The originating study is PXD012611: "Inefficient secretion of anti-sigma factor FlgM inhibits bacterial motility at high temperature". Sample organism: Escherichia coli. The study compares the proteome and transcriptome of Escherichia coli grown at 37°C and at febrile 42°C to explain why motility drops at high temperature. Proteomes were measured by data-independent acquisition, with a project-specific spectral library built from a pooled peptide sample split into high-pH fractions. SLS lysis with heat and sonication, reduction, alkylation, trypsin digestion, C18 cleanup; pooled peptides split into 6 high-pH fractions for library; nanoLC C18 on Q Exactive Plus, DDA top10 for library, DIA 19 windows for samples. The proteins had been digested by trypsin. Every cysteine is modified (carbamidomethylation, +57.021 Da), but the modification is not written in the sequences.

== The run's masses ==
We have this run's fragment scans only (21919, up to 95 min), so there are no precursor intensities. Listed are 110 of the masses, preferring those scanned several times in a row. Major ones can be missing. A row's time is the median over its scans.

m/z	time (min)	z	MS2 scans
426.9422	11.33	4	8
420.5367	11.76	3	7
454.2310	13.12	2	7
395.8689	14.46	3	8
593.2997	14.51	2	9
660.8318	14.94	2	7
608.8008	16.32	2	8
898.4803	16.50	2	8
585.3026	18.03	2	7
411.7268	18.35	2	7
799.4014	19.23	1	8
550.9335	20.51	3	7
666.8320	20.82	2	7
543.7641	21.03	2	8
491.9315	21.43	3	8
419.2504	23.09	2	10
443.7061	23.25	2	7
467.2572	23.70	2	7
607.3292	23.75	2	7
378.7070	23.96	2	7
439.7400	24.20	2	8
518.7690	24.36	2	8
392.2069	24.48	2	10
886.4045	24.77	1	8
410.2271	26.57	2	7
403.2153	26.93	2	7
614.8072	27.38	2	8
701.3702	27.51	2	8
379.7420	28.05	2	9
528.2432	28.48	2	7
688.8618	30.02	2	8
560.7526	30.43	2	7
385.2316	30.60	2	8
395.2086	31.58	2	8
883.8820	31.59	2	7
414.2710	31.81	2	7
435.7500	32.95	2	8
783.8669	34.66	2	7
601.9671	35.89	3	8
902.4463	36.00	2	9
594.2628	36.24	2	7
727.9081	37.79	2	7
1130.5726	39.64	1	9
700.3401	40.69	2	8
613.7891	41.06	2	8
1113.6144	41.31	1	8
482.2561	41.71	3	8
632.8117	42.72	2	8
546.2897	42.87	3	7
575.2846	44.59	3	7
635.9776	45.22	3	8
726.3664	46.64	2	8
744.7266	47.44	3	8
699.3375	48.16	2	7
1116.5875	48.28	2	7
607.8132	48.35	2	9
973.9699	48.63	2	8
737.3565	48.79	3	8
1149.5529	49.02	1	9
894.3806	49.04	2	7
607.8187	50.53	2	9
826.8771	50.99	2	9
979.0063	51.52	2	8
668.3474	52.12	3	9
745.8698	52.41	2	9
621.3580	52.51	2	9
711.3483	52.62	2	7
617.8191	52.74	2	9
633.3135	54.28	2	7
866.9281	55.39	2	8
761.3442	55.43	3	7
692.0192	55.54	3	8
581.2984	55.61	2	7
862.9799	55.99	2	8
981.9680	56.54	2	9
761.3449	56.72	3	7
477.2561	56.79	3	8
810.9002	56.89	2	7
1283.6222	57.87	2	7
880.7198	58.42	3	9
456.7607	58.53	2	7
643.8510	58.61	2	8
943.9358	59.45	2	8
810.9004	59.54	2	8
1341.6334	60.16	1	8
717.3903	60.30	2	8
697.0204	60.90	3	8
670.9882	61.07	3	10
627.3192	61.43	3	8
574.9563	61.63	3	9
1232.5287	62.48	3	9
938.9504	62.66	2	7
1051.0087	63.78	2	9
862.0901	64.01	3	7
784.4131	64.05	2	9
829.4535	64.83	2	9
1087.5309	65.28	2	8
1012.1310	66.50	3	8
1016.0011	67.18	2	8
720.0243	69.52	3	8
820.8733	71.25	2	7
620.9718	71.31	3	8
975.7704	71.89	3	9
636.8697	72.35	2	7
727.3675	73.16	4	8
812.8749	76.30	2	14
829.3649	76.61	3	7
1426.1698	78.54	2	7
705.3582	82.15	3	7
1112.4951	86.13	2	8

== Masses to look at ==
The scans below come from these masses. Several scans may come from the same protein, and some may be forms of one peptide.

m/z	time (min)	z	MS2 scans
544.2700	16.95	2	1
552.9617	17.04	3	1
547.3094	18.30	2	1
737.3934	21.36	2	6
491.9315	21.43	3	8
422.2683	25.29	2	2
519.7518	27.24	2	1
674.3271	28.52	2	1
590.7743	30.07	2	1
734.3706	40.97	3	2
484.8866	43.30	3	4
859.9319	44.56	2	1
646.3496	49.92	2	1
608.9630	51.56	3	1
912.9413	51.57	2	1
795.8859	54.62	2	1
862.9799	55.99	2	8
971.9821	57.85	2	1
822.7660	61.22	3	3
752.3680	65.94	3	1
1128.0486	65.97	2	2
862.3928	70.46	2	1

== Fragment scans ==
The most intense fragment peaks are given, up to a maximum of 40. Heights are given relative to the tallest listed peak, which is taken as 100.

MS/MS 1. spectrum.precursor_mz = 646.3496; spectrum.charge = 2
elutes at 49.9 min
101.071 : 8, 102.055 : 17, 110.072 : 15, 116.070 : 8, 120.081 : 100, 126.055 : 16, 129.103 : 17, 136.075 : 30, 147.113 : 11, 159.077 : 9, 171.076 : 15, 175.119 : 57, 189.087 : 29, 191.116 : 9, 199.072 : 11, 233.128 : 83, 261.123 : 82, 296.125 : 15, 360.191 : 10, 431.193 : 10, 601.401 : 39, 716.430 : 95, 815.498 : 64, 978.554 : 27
Annotated peaks: 102.055 is a1, 136.075 is imm(Y), 175.119 is y1, 189.087 is a2, 199.072 is b2-H2O, 233.128 is internal PY-CO, 261.123 is internal PY, 296.125 is b3-H2O, 360.191 is internal PYV, 601.401 is y5, 716.430 is y6, 815.498 is y7, 978.554 is y8
Suggested sequence: ESPYVN[Deamidated]LIVTR
Assignment confidence: 99%
Source protein: D-methionine-binding lipoprotein MetQ (metQ, P28635)

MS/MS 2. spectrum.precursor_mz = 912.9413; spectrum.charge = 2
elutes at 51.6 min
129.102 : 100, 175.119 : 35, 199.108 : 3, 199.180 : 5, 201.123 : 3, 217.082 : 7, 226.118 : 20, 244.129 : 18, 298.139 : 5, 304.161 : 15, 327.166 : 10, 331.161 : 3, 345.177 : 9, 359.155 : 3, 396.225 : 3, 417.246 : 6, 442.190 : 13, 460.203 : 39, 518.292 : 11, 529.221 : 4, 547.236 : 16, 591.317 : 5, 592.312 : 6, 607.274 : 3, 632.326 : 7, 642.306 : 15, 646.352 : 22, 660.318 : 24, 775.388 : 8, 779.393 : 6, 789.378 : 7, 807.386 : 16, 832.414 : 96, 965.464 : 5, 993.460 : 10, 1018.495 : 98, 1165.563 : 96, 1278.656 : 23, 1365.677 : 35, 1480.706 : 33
Annotated peaks: 175.119 is y1, 201.123 is internal SL, 217.082 is b2, 244.129 is internal DK, 304.161 is y2, 327.166 is b3-H2O, 331.161 is internal KDS, 345.177 is b3, 359.155 is internal DKD, 417.246 is y3, 442.190 is b4-H2O, 460.203 is b4, 518.292 is y4, 529.221 is b5-H2O, 547.236 is b5, 632.326 is a6, 642.306 is b6-H2O, 646.352 is y5, 660.318 is b6, 775.388 is y6, 779.393 is a7, 789.378 is b7-H2O, 807.386 is b7, 832.414 is y7, 993.460 is b8, 1018.495 is y8, 1165.563 is y9, 1278.656 is y10, 1365.677 is y11, 1480.706 is y12
Suggested sequence: TDKDSLFWGEQTIER
Assignment confidence: 99%
Source protein: Uncharacterized protein YccJ (yccJ, P0AB16)

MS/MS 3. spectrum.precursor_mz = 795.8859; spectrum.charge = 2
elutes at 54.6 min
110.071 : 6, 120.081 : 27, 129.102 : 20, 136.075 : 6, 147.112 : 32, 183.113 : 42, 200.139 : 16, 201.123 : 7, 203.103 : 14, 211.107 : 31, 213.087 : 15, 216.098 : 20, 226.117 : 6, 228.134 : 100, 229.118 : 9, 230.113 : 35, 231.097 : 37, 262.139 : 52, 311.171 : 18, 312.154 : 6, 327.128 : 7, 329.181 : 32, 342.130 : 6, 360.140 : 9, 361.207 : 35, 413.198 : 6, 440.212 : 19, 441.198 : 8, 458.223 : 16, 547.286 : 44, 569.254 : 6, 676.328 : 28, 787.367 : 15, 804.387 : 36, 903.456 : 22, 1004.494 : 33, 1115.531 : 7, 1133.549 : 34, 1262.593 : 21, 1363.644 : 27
Annotated peaks: 129.102 is y1-H2O, 147.112 is y1, 183.113 is internal TV-H2O, 200.139 is a2, 201.123 is internal TV, 203.103 is internal TE-CO, 211.107 is b2-NH3, 213.087 is internal TE-H2O, 216.098 is internal NT, 228.134 is b2, 231.097 is internal TE, 262.139 is y2, 311.171 is b3-H2O, 312.154 is b3-NH3, 329.181 is b3, 342.130 is internal TEE-H2O, 360.140 is internal TEE, 361.207 is y3, 440.212 is b4-H2O, 441.198 is b4-NH3, 458.223 is b4, 547.286 is y4, 569.254 is b5-H2O, 676.328 is y5, 787.367 is prec-NH3++, 804.387 is y6, 903.456 is y7, 1004.494 is y8, 1115.531 is y9-H2O, 1133.549 is y9, 1262.593 is y10, 1363.644 is y11
Suggested sequence: LNTEETVQEWVDK
Assignment confidence: 99%
Source protein: Tyrosine--tRNA ligase (tyrS, P0AGK0)

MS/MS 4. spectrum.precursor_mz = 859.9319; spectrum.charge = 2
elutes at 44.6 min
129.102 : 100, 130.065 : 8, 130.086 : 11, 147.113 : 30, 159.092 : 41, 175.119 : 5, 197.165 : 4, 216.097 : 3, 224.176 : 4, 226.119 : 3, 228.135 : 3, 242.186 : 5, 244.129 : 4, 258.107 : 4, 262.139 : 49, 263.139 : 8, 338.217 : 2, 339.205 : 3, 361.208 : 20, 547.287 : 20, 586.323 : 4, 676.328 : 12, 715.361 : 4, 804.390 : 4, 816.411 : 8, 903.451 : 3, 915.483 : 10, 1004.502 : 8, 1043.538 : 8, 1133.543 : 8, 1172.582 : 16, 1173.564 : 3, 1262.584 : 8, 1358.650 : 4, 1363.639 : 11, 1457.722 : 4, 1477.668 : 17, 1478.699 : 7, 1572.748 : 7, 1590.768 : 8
Compared with scan 3, the neutral mass is about 128.09 Da heavier. The peaks in common include that scan's y4, y5, y6, y7, y8, y9, y10 and y11. Shifted by that mass: scan 3's b4 to 586.323 (b5 here).
Annotated peaks: 129.102 is y1-H2O, 130.086 is y1-NH3, 147.113 is y1, 159.092 is imm(W), 216.097 is internal NT, 224.176 is b2-H2O, 228.135 is internal LN, 242.186 is b2, 244.129 is y2-H2O, 258.107 is internal QE, 262.139 is y2, 338.217 is b3-H2O, 339.205 is b3-NH3, 361.208 is y3, 547.287 is y4, 586.323 is b5, 676.328 is y5, 715.361 is b6, 804.390 is y6, 816.411 is b7, 903.451 is y7, 915.483 is b8, 1004.502 is y8, 1043.538 is b9, 1133.543 is y9, 1172.582 is b10, 1262.584 is y10, 1358.650 is b11, 1363.639 is y11, 1457.722 is b12, 1477.668 is y12, 1572.748 is b13, 1590.768 is y13
Suggested sequence: KLNTEETVQEWVDK
Assignment confidence: 99%
Source protein: Tyrosine--tRNA ligase (tyrS, P0AGK0)

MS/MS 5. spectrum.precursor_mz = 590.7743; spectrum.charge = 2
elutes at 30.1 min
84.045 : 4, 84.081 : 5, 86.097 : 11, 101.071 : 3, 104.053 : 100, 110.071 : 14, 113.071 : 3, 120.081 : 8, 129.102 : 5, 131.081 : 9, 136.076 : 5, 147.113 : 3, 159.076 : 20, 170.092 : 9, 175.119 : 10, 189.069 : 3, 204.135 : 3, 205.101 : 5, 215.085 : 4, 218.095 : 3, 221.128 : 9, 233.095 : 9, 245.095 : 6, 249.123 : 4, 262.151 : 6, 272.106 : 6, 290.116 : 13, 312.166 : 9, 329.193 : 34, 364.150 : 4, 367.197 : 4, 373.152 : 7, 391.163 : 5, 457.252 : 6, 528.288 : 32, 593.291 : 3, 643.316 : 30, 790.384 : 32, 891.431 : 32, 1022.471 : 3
Annotated peaks: 84.045 is imm(Q-NH3), 101.071 is imm(Q), 104.053 is imm(M), 120.081 is imm(F), 131.081 is a2, 159.076 is b2, 175.119 is y1, 189.069 is internal GM, 205.101 is internal MT-CO, 215.085 is internal MT-H2O, 221.128 is internal TF-CO, 233.095 is internal MT, 249.123 is internal TF, 272.106 is b3-H2O, 290.116 is b3, 312.166 is y3-NH3, 329.193 is y3, 364.150 is internal TFD, 373.152 is b4-H2O, 391.163 is b4, 457.252 is y4, 528.288 is y5, 643.316 is y6, 790.384 is y7, 891.431 is y8, 1022.471 is y9
Suggested sequence: TGMTFDAQPGR
Assignment confidence: 99%
Source protein: Uncharacterized oxidoreductase YciK (yciK, P31808)

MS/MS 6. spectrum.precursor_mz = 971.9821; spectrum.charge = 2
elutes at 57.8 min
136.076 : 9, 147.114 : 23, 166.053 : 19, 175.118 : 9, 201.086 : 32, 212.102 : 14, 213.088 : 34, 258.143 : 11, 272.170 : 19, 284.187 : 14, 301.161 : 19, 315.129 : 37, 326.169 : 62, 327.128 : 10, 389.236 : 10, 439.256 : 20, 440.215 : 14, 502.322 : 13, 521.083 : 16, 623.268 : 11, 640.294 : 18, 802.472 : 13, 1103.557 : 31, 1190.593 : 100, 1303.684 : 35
Annotated peaks: nothing assigned
Suggested sequence: not identified

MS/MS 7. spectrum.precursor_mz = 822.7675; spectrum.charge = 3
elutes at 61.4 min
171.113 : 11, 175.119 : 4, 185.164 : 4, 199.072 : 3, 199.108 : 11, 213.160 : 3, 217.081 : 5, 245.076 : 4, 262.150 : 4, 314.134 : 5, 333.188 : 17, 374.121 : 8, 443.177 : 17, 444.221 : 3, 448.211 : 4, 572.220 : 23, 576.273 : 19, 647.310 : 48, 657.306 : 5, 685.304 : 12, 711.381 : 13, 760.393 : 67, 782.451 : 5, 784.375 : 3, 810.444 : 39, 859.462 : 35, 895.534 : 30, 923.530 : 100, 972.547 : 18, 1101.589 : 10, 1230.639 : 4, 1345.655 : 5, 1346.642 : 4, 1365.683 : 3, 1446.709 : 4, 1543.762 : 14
Annotated peaks: nothing assigned
Suggested sequence: none found

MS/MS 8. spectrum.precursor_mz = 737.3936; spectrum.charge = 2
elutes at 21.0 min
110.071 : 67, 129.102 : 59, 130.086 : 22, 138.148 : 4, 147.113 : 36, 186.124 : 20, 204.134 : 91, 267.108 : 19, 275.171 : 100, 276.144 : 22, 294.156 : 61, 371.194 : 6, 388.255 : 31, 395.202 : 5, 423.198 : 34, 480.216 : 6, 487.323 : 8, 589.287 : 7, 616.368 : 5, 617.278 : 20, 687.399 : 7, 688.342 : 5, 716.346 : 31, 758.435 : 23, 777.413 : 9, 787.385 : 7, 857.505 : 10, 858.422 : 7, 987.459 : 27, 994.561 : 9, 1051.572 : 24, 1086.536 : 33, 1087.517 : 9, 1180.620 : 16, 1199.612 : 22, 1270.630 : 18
Annotated peaks: 110.071 is imm(H), 129.102 is a2, 130.086 is y1-NH3, 147.113 is y1, 186.124 is y2-H2O, 204.134 is y2, 267.108 is internal HE, 275.171 is y3, 276.144 is b3-H2O, 294.156 is b3, 371.194 is internal VAAE, 388.255 is y4, 395.202 is a4, 423.198 is b4, 480.216 is b5, 487.323 is y5, 589.287 is a6, 616.368 is y6, 617.278 is b6, 687.399 is y7, 716.346 is b7, 758.435 is y8, 787.385 is b8, 857.505 is y9, 858.422 is b9, 987.459 is b10, 994.561 is y10, 1051.572 is y11, 1086.536 is b11, 1180.620 is y12, 1199.612 is b12
Suggested sequence: GVHEGHVAAEVIAGK
Assignment confidence: 99%
Source protein: Dihydrolipoyl dehydrogenase (lpdA, P0A9P2)

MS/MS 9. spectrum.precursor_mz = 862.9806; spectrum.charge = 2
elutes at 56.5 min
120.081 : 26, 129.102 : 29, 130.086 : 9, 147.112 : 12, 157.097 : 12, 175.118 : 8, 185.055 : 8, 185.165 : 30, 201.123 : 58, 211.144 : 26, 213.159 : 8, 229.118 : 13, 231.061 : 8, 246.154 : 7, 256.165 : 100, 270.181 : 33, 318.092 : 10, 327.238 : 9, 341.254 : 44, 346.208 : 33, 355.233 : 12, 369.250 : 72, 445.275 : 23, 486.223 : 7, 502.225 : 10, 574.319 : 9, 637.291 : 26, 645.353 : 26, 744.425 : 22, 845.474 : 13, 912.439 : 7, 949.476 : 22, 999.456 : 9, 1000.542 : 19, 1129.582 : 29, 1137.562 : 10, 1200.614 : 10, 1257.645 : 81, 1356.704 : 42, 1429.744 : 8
Annotated peaks: 129.102 is a2, 130.086 is y1-NH3, 147.112 is y1, 157.097 is b2, 185.165 is internal VI-CO, 201.123 is internal EV-CO, 213.159 is internal VI, 229.118 is internal EV, 256.165 is b3, 270.181 is internal GVI, 341.254 is a4, 346.208 is y3, 369.250 is b4, 445.275 is y4, 574.319 is y5, 645.353 is y6, 744.425 is y7, 1000.542 is y9, 1129.582 is y10, 1200.614 is y11, 1257.645 is y12, 1356.704 is y13
Suggested sequence: VGVIVGAEQQVAEVAQK
Assignment confidence: 99%
Source protein: D-methionine-binding lipoprotein MetQ (metQ, P28635)

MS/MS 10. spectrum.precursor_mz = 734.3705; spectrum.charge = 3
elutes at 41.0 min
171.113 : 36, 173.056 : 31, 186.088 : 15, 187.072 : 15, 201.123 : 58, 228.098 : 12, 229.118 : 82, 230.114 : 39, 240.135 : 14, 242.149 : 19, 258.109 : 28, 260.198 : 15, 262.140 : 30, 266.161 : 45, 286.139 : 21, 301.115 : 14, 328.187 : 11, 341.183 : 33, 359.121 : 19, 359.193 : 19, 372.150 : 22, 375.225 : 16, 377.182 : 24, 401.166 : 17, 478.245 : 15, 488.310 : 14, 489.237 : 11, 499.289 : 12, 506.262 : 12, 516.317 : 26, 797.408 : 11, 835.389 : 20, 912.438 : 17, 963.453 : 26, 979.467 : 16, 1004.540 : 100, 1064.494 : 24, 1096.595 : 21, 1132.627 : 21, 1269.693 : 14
Annotated peaks: 173.056 is b2, 260.198 is y2, 286.139 is b3, 301.115 is internal DAN, 372.150 is internal DQQ, 401.166 is b4, 489.237 is internal PYLD, 499.289 is y4-NH3, 516.317 is y4, 1004.540 is y8, 1132.627 is y9, 1269.693 is y10
Suggested sequence: GDIDANAFQHKPYLDQQLK
Assignment confidence: 90%
Source protein: D-methionine-binding lipoprotein MetQ (metQ, P28635)

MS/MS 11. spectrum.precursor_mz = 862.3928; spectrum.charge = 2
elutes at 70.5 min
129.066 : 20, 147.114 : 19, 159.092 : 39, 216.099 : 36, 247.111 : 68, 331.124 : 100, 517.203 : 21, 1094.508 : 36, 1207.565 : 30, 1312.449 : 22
Annotated peaks: 147.114 is y1, 159.092 is imm(W), 216.099 is b2, 331.124 is b3, 517.203 is b4, 1094.508 is y9, 1207.565 is y10
Suggested sequence: TNDWLDFDQLAEEK
Assignment confidence: 90%
Source protein: ATP-dependent Clp protease adapter protein ClpS (clpS, P0A8Q8)

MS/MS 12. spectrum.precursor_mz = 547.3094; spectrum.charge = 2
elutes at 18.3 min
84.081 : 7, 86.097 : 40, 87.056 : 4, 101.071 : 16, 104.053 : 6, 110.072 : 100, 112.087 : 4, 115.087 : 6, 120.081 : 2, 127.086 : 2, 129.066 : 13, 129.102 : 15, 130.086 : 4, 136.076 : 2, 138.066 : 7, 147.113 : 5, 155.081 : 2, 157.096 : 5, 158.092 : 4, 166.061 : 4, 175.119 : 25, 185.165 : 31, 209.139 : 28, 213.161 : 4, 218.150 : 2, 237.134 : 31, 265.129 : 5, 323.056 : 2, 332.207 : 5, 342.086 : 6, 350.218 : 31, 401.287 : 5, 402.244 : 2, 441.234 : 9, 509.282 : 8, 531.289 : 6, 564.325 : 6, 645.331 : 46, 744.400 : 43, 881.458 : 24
Annotated peaks: 86.097 is imm(L/I), 87.056 is imm(N), 101.071 is imm(Q), 110.072 is imm(H), 112.087 is imm(R-NH3), 158.092 is y1-NH3, 175.119 is y1, 185.165 is a2, 209.139 is internal VH-CO, 213.161 is b2, 237.134 is internal VH, 332.207 is b3-H2O, 350.218 is b3, 402.244 is y3, 441.234 is y7++, 531.289 is y4, 645.331 is y5, 744.400 is y6, 881.458 is y7
Suggested sequence: LVHVNEQVR
Assignment confidence: 99%
Source protein: Uncharacterized protein YfeC (yfeC, P0AD37)

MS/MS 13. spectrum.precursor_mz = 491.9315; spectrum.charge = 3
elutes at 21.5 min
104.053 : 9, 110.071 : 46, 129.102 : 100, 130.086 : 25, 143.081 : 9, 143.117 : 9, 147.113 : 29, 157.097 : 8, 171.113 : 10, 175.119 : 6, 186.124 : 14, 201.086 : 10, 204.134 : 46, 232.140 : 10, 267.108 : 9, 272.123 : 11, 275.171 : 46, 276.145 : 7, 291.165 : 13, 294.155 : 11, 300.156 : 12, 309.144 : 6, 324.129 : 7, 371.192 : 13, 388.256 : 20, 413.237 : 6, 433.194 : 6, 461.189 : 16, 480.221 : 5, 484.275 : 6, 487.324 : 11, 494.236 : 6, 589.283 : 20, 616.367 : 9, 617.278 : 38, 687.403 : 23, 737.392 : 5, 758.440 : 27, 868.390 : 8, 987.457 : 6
The same neutral mass as scan 8, in a different charge state. Recurring here: scan 8's y1, y2, y3, y4, y5, y6, y7 and y8.
Annotated peaks: 110.071 is imm(H), 129.102 is a2, 130.086 is y1-NH3, 143.081 is internal AA, 143.117 is internal VA-CO, 147.113 is y1, 157.097 is b2, 171.113 is internal VA, 186.124 is y2-H2O, 201.086 is internal AE, 204.134 is y2, 267.108 is internal HE, 272.123 is internal AAE, 275.171 is y3, 276.145 is b3-H2O, 294.155 is b3, 300.156 is internal AEV, 309.144 is b6++, 324.129 is internal HEG, 371.192 is internal VAAE, 388.256 is y4, 413.237 is internal AEVI, 461.189 is internal HEGH, 480.221 is b5, 487.324 is y5, 494.236 is b10++, 589.283 is a6, 616.367 is y6, 617.278 is b6, 687.403 is y7, 737.392 is prec++, 758.440 is y8, 987.457 is b10
Suggested sequence: GVHEGHVAAEVIAGK
Assignment confidence: 99%
Source protein: Dihydrolipoyl dehydrogenase (lpdA, P0A9P2)

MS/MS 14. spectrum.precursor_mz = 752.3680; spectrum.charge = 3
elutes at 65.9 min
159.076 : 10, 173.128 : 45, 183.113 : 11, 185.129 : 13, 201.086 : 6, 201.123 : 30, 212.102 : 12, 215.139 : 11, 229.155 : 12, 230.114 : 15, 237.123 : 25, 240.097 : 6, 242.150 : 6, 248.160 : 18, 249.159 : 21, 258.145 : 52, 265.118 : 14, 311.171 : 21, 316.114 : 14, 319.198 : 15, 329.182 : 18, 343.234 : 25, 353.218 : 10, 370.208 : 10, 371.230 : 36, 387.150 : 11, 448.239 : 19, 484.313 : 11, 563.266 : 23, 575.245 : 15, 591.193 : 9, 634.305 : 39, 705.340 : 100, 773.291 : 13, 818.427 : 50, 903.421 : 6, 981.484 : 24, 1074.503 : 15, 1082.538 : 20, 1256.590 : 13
Annotated peaks: 159.076 is internal SA, 173.128 is a2, 183.113 is b2-H2O, 185.129 is internal IA, 201.086 is internal EA, 201.123 is b2, 237.123 is internal TY-CO, 248.160 is y2, 258.145 is b3, 265.118 is internal TY, 316.114 is internal ADE, 319.198 is y3, 343.234 is a4, 353.218 is b4-H2O, 371.230 is b4, 387.150 is internal AADE, 448.239 is y4, 484.313 is b5, 563.266 is y5, 634.305 is y6, 705.340 is y7, 818.427 is y8, 981.484 is y9, 1074.503 is b11, 1082.538 is y10, 1256.590 is b13-H2O
Suggested sequence: SLGLISADSDDVTYIAADEATK
Assignment confidence: 99%
Source protein: Bacterial microcompartment shell protein EutL (eutL, P76541)

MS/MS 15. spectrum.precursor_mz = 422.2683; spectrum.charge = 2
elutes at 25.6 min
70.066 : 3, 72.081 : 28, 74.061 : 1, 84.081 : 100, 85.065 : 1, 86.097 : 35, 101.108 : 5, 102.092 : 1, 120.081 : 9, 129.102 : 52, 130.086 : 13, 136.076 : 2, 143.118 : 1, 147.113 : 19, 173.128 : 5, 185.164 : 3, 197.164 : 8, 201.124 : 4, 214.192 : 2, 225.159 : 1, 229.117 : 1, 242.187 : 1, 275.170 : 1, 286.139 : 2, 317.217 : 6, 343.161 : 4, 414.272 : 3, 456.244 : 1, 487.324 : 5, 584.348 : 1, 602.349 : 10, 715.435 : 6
Annotated peaks: 84.081 is imm(K-NH3), 86.097 is imm(L/I), 101.108 is a1, 129.102 is y1-H2O, 130.086 is y1-NH3, 147.113 is y1, 214.192 is a2, 225.159 is b2-NH3, 242.187 is b2, 286.139 is internal IDG, 317.217 is y3, 343.161 is internal DGLG, 487.324 is y5, 602.349 is y6, 715.435 is y7
Suggested sequence: KIDGLGIK
Assignment confidence: 99%
Source protein: Peptidase B (pepB, P37095)

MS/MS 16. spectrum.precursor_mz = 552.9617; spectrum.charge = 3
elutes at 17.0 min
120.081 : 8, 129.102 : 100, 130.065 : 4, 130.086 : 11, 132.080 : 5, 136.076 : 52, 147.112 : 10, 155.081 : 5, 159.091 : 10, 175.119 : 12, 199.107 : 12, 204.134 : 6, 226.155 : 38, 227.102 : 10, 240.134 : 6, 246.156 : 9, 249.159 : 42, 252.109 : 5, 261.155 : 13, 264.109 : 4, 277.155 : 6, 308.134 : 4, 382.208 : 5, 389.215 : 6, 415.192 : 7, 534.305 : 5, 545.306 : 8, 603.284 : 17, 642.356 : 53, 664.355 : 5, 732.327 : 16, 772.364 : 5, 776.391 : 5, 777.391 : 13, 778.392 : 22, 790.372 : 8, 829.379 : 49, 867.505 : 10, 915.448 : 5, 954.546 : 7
Annotated peaks: 129.102 is y1-H2O, 130.086 is y1-NH3, 147.112 is y1, 159.091 is imm(W), 204.134 is y2, 240.134 is b2-H2O, 261.155 is y3, 382.208 is internal PGVQ, 389.215 is y4, 545.306 is y6, 642.356 is y7, 772.364 is b7-H2O, 790.372 is b7, 867.505 is y9, 954.546 is y10
Suggested sequence: KEGWTTSPKPGVQGGK
Assignment confidence: 99%
Source protein: Uncharacterized protein YfeC (yfeC, P0AD37)

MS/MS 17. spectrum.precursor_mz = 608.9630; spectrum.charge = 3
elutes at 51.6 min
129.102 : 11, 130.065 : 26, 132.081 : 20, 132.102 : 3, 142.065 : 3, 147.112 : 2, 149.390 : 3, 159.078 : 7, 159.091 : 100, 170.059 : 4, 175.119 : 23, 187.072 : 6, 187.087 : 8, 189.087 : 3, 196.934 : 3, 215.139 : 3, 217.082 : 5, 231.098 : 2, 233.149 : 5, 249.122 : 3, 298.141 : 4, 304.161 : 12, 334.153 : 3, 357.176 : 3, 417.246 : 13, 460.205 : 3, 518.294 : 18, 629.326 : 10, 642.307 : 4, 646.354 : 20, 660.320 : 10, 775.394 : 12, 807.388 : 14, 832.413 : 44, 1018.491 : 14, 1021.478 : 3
The same neutral mass as scan 2, in a different charge state and at about the same time. The peaks in common include that scan's y1, y2, y3, y4, y5, y6, y7 and y8.
Annotated peaks: 159.078 is internal GE-CO, 159.091 is imm(W), 175.119 is y1, 187.072 is internal GE, 189.087 is a2, 215.139 is internal TI, 217.082 is b2, 304.161 is y2, 334.153 is internal FW, 417.246 is y3, 460.205 is b4, 518.294 is y4, 629.326 is y5-NH3, 642.307 is b6-H2O, 646.354 is y5, 660.320 is b6, 775.394 is y6, 807.388 is b7, 832.413 is y7, 1018.491 is y8
Suggested sequence: TDKDSLFWGEQTIER
Assignment confidence: 99%
Source protein: Uncharacterized protein YccJ (yccJ, P0AB16)

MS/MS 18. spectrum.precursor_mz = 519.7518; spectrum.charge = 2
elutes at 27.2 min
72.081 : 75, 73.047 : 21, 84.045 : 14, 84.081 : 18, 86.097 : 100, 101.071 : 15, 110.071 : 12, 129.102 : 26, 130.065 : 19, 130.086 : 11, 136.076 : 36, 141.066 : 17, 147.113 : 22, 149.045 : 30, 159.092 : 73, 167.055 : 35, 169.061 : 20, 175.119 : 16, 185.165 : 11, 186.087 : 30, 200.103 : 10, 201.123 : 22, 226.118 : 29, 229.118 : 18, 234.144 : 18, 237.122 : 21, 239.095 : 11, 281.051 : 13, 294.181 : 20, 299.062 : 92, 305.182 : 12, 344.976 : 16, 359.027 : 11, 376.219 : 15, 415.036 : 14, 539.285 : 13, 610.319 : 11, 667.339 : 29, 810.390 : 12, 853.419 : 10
Annotated peaks: 84.081 is imm(K-NH3), 129.102 is y1-H2O, 130.086 is y1-NH3, 136.076 is imm(Y), 147.113 is y1, 159.092 is imm(W), 169.061 is b2-NH3, 186.087 is b2, 234.144 is y2, 305.182 is y3, 376.219 is y4, 539.285 is y5, 610.319 is y6, 667.339 is y7, 853.419 is y8
Suggested sequence: ANWGAYAASK
Assignment confidence: 99%
Source protein: Uncharacterized oxidoreductase YciK (yciK, P31808)

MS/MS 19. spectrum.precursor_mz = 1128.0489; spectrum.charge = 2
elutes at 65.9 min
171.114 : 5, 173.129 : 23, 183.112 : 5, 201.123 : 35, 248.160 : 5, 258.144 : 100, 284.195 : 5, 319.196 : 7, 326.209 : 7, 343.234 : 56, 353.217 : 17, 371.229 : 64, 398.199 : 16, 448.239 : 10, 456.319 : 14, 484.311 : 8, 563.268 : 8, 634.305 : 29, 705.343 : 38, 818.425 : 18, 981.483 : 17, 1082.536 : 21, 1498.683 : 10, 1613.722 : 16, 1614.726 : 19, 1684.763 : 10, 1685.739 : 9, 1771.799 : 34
Same neutral mass as scan 14, in a different charge state and at about the same time. The peaks in common include scan 14's y3, y4, y5, y6, y7, y8, y9 and y10.
Annotated peaks: 171.114 is internal LG, 173.129 is a2, 183.112 is b2-H2O, 201.123 is b2, 248.160 is y2, 258.144 is b3, 284.195 is internal LGL, 319.196 is y3, 343.234 is a4, 353.217 is b4-H2O, 371.229 is b4, 448.239 is y4, 456.319 is a5, 484.311 is b5, 563.268 is y5, 634.305 is y6, 705.343 is y7, 818.425 is y8, 981.483 is y9, 1082.536 is y10, 1498.683 is y14, 1613.722 is y15, 1614.726 is y15 M+1, 1684.763 is y16, 1771.799 is y17
Suggested sequence: SLGLISADSDDVTYIAADEATK
Assignment confidence: 99%
Source protein: Bacterial microcompartment shell protein EutL (eutL, P76541)

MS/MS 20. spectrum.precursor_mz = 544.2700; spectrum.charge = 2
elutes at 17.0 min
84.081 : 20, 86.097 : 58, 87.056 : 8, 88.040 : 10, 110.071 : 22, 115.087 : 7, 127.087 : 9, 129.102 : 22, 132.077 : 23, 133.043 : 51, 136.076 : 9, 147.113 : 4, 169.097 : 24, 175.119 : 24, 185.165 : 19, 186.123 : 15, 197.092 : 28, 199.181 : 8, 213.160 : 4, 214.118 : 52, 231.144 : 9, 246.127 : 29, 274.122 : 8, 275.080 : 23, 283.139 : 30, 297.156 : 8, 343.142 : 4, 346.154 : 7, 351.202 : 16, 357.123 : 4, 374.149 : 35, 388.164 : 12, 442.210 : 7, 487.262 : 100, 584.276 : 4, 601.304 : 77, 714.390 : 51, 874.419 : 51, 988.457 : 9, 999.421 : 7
Annotated peaks: 86.097 is imm(L/I), 87.056 is imm(N), 133.043 is imm(C(cam)), 175.119 is y1, 186.123 is a2, 197.092 is b2-NH3, 214.118 is b2, 246.127 is internal CI-CO, 274.122 is internal CI, 275.080 is internal NC, 346.154 is a3, 357.123 is b3-NH3, 374.149 is b3, 388.164 is internal NCI, 487.262 is y5, 584.276 is y6-NH3, 601.304 is y6, 714.390 is y7, 874.419 is y8, 988.457 is y9
Suggested sequence: VNCINPGGTR
Assignment confidence: 99%
Source protein: Uncharacterized oxidoreductase YciK (yciK, P31808)

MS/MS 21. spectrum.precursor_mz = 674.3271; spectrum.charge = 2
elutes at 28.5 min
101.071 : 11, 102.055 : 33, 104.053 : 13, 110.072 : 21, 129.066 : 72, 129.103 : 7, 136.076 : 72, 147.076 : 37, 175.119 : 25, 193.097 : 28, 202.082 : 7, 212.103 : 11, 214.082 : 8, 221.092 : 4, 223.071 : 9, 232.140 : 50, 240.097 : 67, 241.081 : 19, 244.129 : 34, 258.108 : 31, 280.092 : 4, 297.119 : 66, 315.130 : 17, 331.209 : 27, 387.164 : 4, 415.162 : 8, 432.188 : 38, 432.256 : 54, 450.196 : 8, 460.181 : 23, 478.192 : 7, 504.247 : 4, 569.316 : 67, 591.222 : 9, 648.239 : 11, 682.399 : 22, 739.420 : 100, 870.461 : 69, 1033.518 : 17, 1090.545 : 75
Annotated peaks: 101.071 is imm(Q), 102.055 is a1, 104.053 is imm(M), 110.072 is imm(H), 136.076 is imm(Y), 175.119 is y1, 193.097 is internal GY-CO, 221.092 is internal GY, 232.140 is y2, 240.097 is b2-H2O, 241.081 is b2-NH3, 258.108 is b2, 297.119 is b3-H2O, 315.130 is b3, 331.209 is y3, 432.256 is y4, 450.196 is a4, 460.181 is b4-H2O, 478.192 is b4, 569.316 is y5, 591.222 is b5-H2O, 648.239 is b6-H2O, 682.399 is y6, 739.420 is y7, 870.461 is y8, 1033.518 is y9, 1090.545 is y10
Suggested sequence: EQGYMGLHTVGR
Assignment confidence: 99%
Source protein: Peptidase B (pepB, P37095)

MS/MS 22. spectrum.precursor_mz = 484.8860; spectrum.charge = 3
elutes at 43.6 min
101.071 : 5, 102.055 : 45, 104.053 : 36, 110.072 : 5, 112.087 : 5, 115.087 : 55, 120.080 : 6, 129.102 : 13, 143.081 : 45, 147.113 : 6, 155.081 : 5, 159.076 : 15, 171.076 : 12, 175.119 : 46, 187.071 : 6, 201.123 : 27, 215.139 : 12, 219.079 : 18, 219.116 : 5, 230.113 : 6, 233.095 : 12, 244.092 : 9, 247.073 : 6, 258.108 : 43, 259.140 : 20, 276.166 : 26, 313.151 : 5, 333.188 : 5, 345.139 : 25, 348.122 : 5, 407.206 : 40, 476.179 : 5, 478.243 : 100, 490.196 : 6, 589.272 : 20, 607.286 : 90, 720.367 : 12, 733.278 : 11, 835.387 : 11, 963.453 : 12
Annotated peaks: 102.055 is imm(E), 104.053 is imm(M), 112.087 is imm(R-NH3), 115.087 is a2, 143.081 is b2, 159.076 is internal TG, 175.119 is y1, 187.071 is internal AD, 219.079 is internal DM-CO, 230.113 is a3, 233.095 is internal MT, 244.092 is internal GAD, 247.073 is internal DM, 258.108 is b3, 259.140 is y2-NH3, 276.166 is y2, 345.139 is internal TGAD, 348.122 is internal DMT, 407.206 is y3, 478.243 is y4, 490.196 is b5, 589.272 is y5-H2O, 607.286 is y5, 720.367 is y6, 733.278 is b8, 963.453 is y9
Suggested sequence: AADMTGADIEAMTR
Assignment confidence: 99%
Source protein: Large ribosomal subunit protein uL11 (rplK, P0A7J9)

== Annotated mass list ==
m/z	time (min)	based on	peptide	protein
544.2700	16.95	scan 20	VNCINPGGTR	yciK
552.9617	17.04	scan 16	KEGWTTSPKPGVQGGK	yfeC
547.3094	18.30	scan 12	LVHVNEQVR	yfeC
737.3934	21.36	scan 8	GVHEGHVAAEVIAGK	lpdA
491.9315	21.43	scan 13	GVHEGHVAAEVIAGK	lpdA
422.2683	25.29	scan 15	KIDGLGIK	pepB
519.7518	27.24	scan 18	ANWGAYAASK	yciK
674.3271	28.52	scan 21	EQGYMGLHTVGR	pepB
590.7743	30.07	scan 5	TGMTFDAQPGR	yciK
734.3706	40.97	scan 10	GDIDANAFQHKPYLDQQLK	metQ
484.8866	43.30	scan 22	AADMTGADIEAMTR	rplK
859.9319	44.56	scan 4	KLNTEETVQEWVDK	tyrS
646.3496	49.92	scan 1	ESPYVN[Deamidated]LIVTR	metQ
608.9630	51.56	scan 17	TDKDSLFWGEQTIER	yccJ
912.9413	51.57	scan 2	TDKDSLFWGEQTIER	yccJ
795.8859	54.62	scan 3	LNTEETVQEWVDK	tyrS
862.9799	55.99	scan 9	VGVIVGAEQQVAEVAQK	metQ
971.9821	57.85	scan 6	no label	-
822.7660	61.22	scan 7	no label	-
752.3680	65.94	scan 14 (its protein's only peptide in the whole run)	SLGLISADSDDVTYIAADEATK	eutL (rests on one peptide)
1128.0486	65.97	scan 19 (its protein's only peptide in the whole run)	SLGLISADSDDVTYIAADEATK	eutL (rests on one peptide)
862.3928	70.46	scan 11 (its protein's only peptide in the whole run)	TNDWLDFDQLAEEK	clpS (rests on one peptide)

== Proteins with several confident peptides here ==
- Scans 1, 9 and 10: 3 peptides of D-methionine-binding lipoprotein MetQ (metQ, P28635). These scans cover residues 35-51, 79-97 and 224-234 of its 271 residues.
- Scans 3 and 4: 2 peptides of Tyrosine--tRNA ligase (tyrS, P0AGK0). These scans cover residues 90-103 of its 424 residues.
- Scans 5, 18 and 20: 3 peptides of Uncharacterized oxidoreductase YciK (yciK, P31808). These scans cover residues 160-169, 189-198 and 236-246 of its 252 residues.
- Scans 12 and 16: 2 peptides of Uncharacterized protein YfeC (yfeC, P0AD37). These scans cover residues 23-38 and 41-49 of its 114 residues.
- Scans 15 and 21: 2 peptides of Peptidase B (pepB, P37095). These scans cover residues 50-57 and 154-165 of its 427 residues.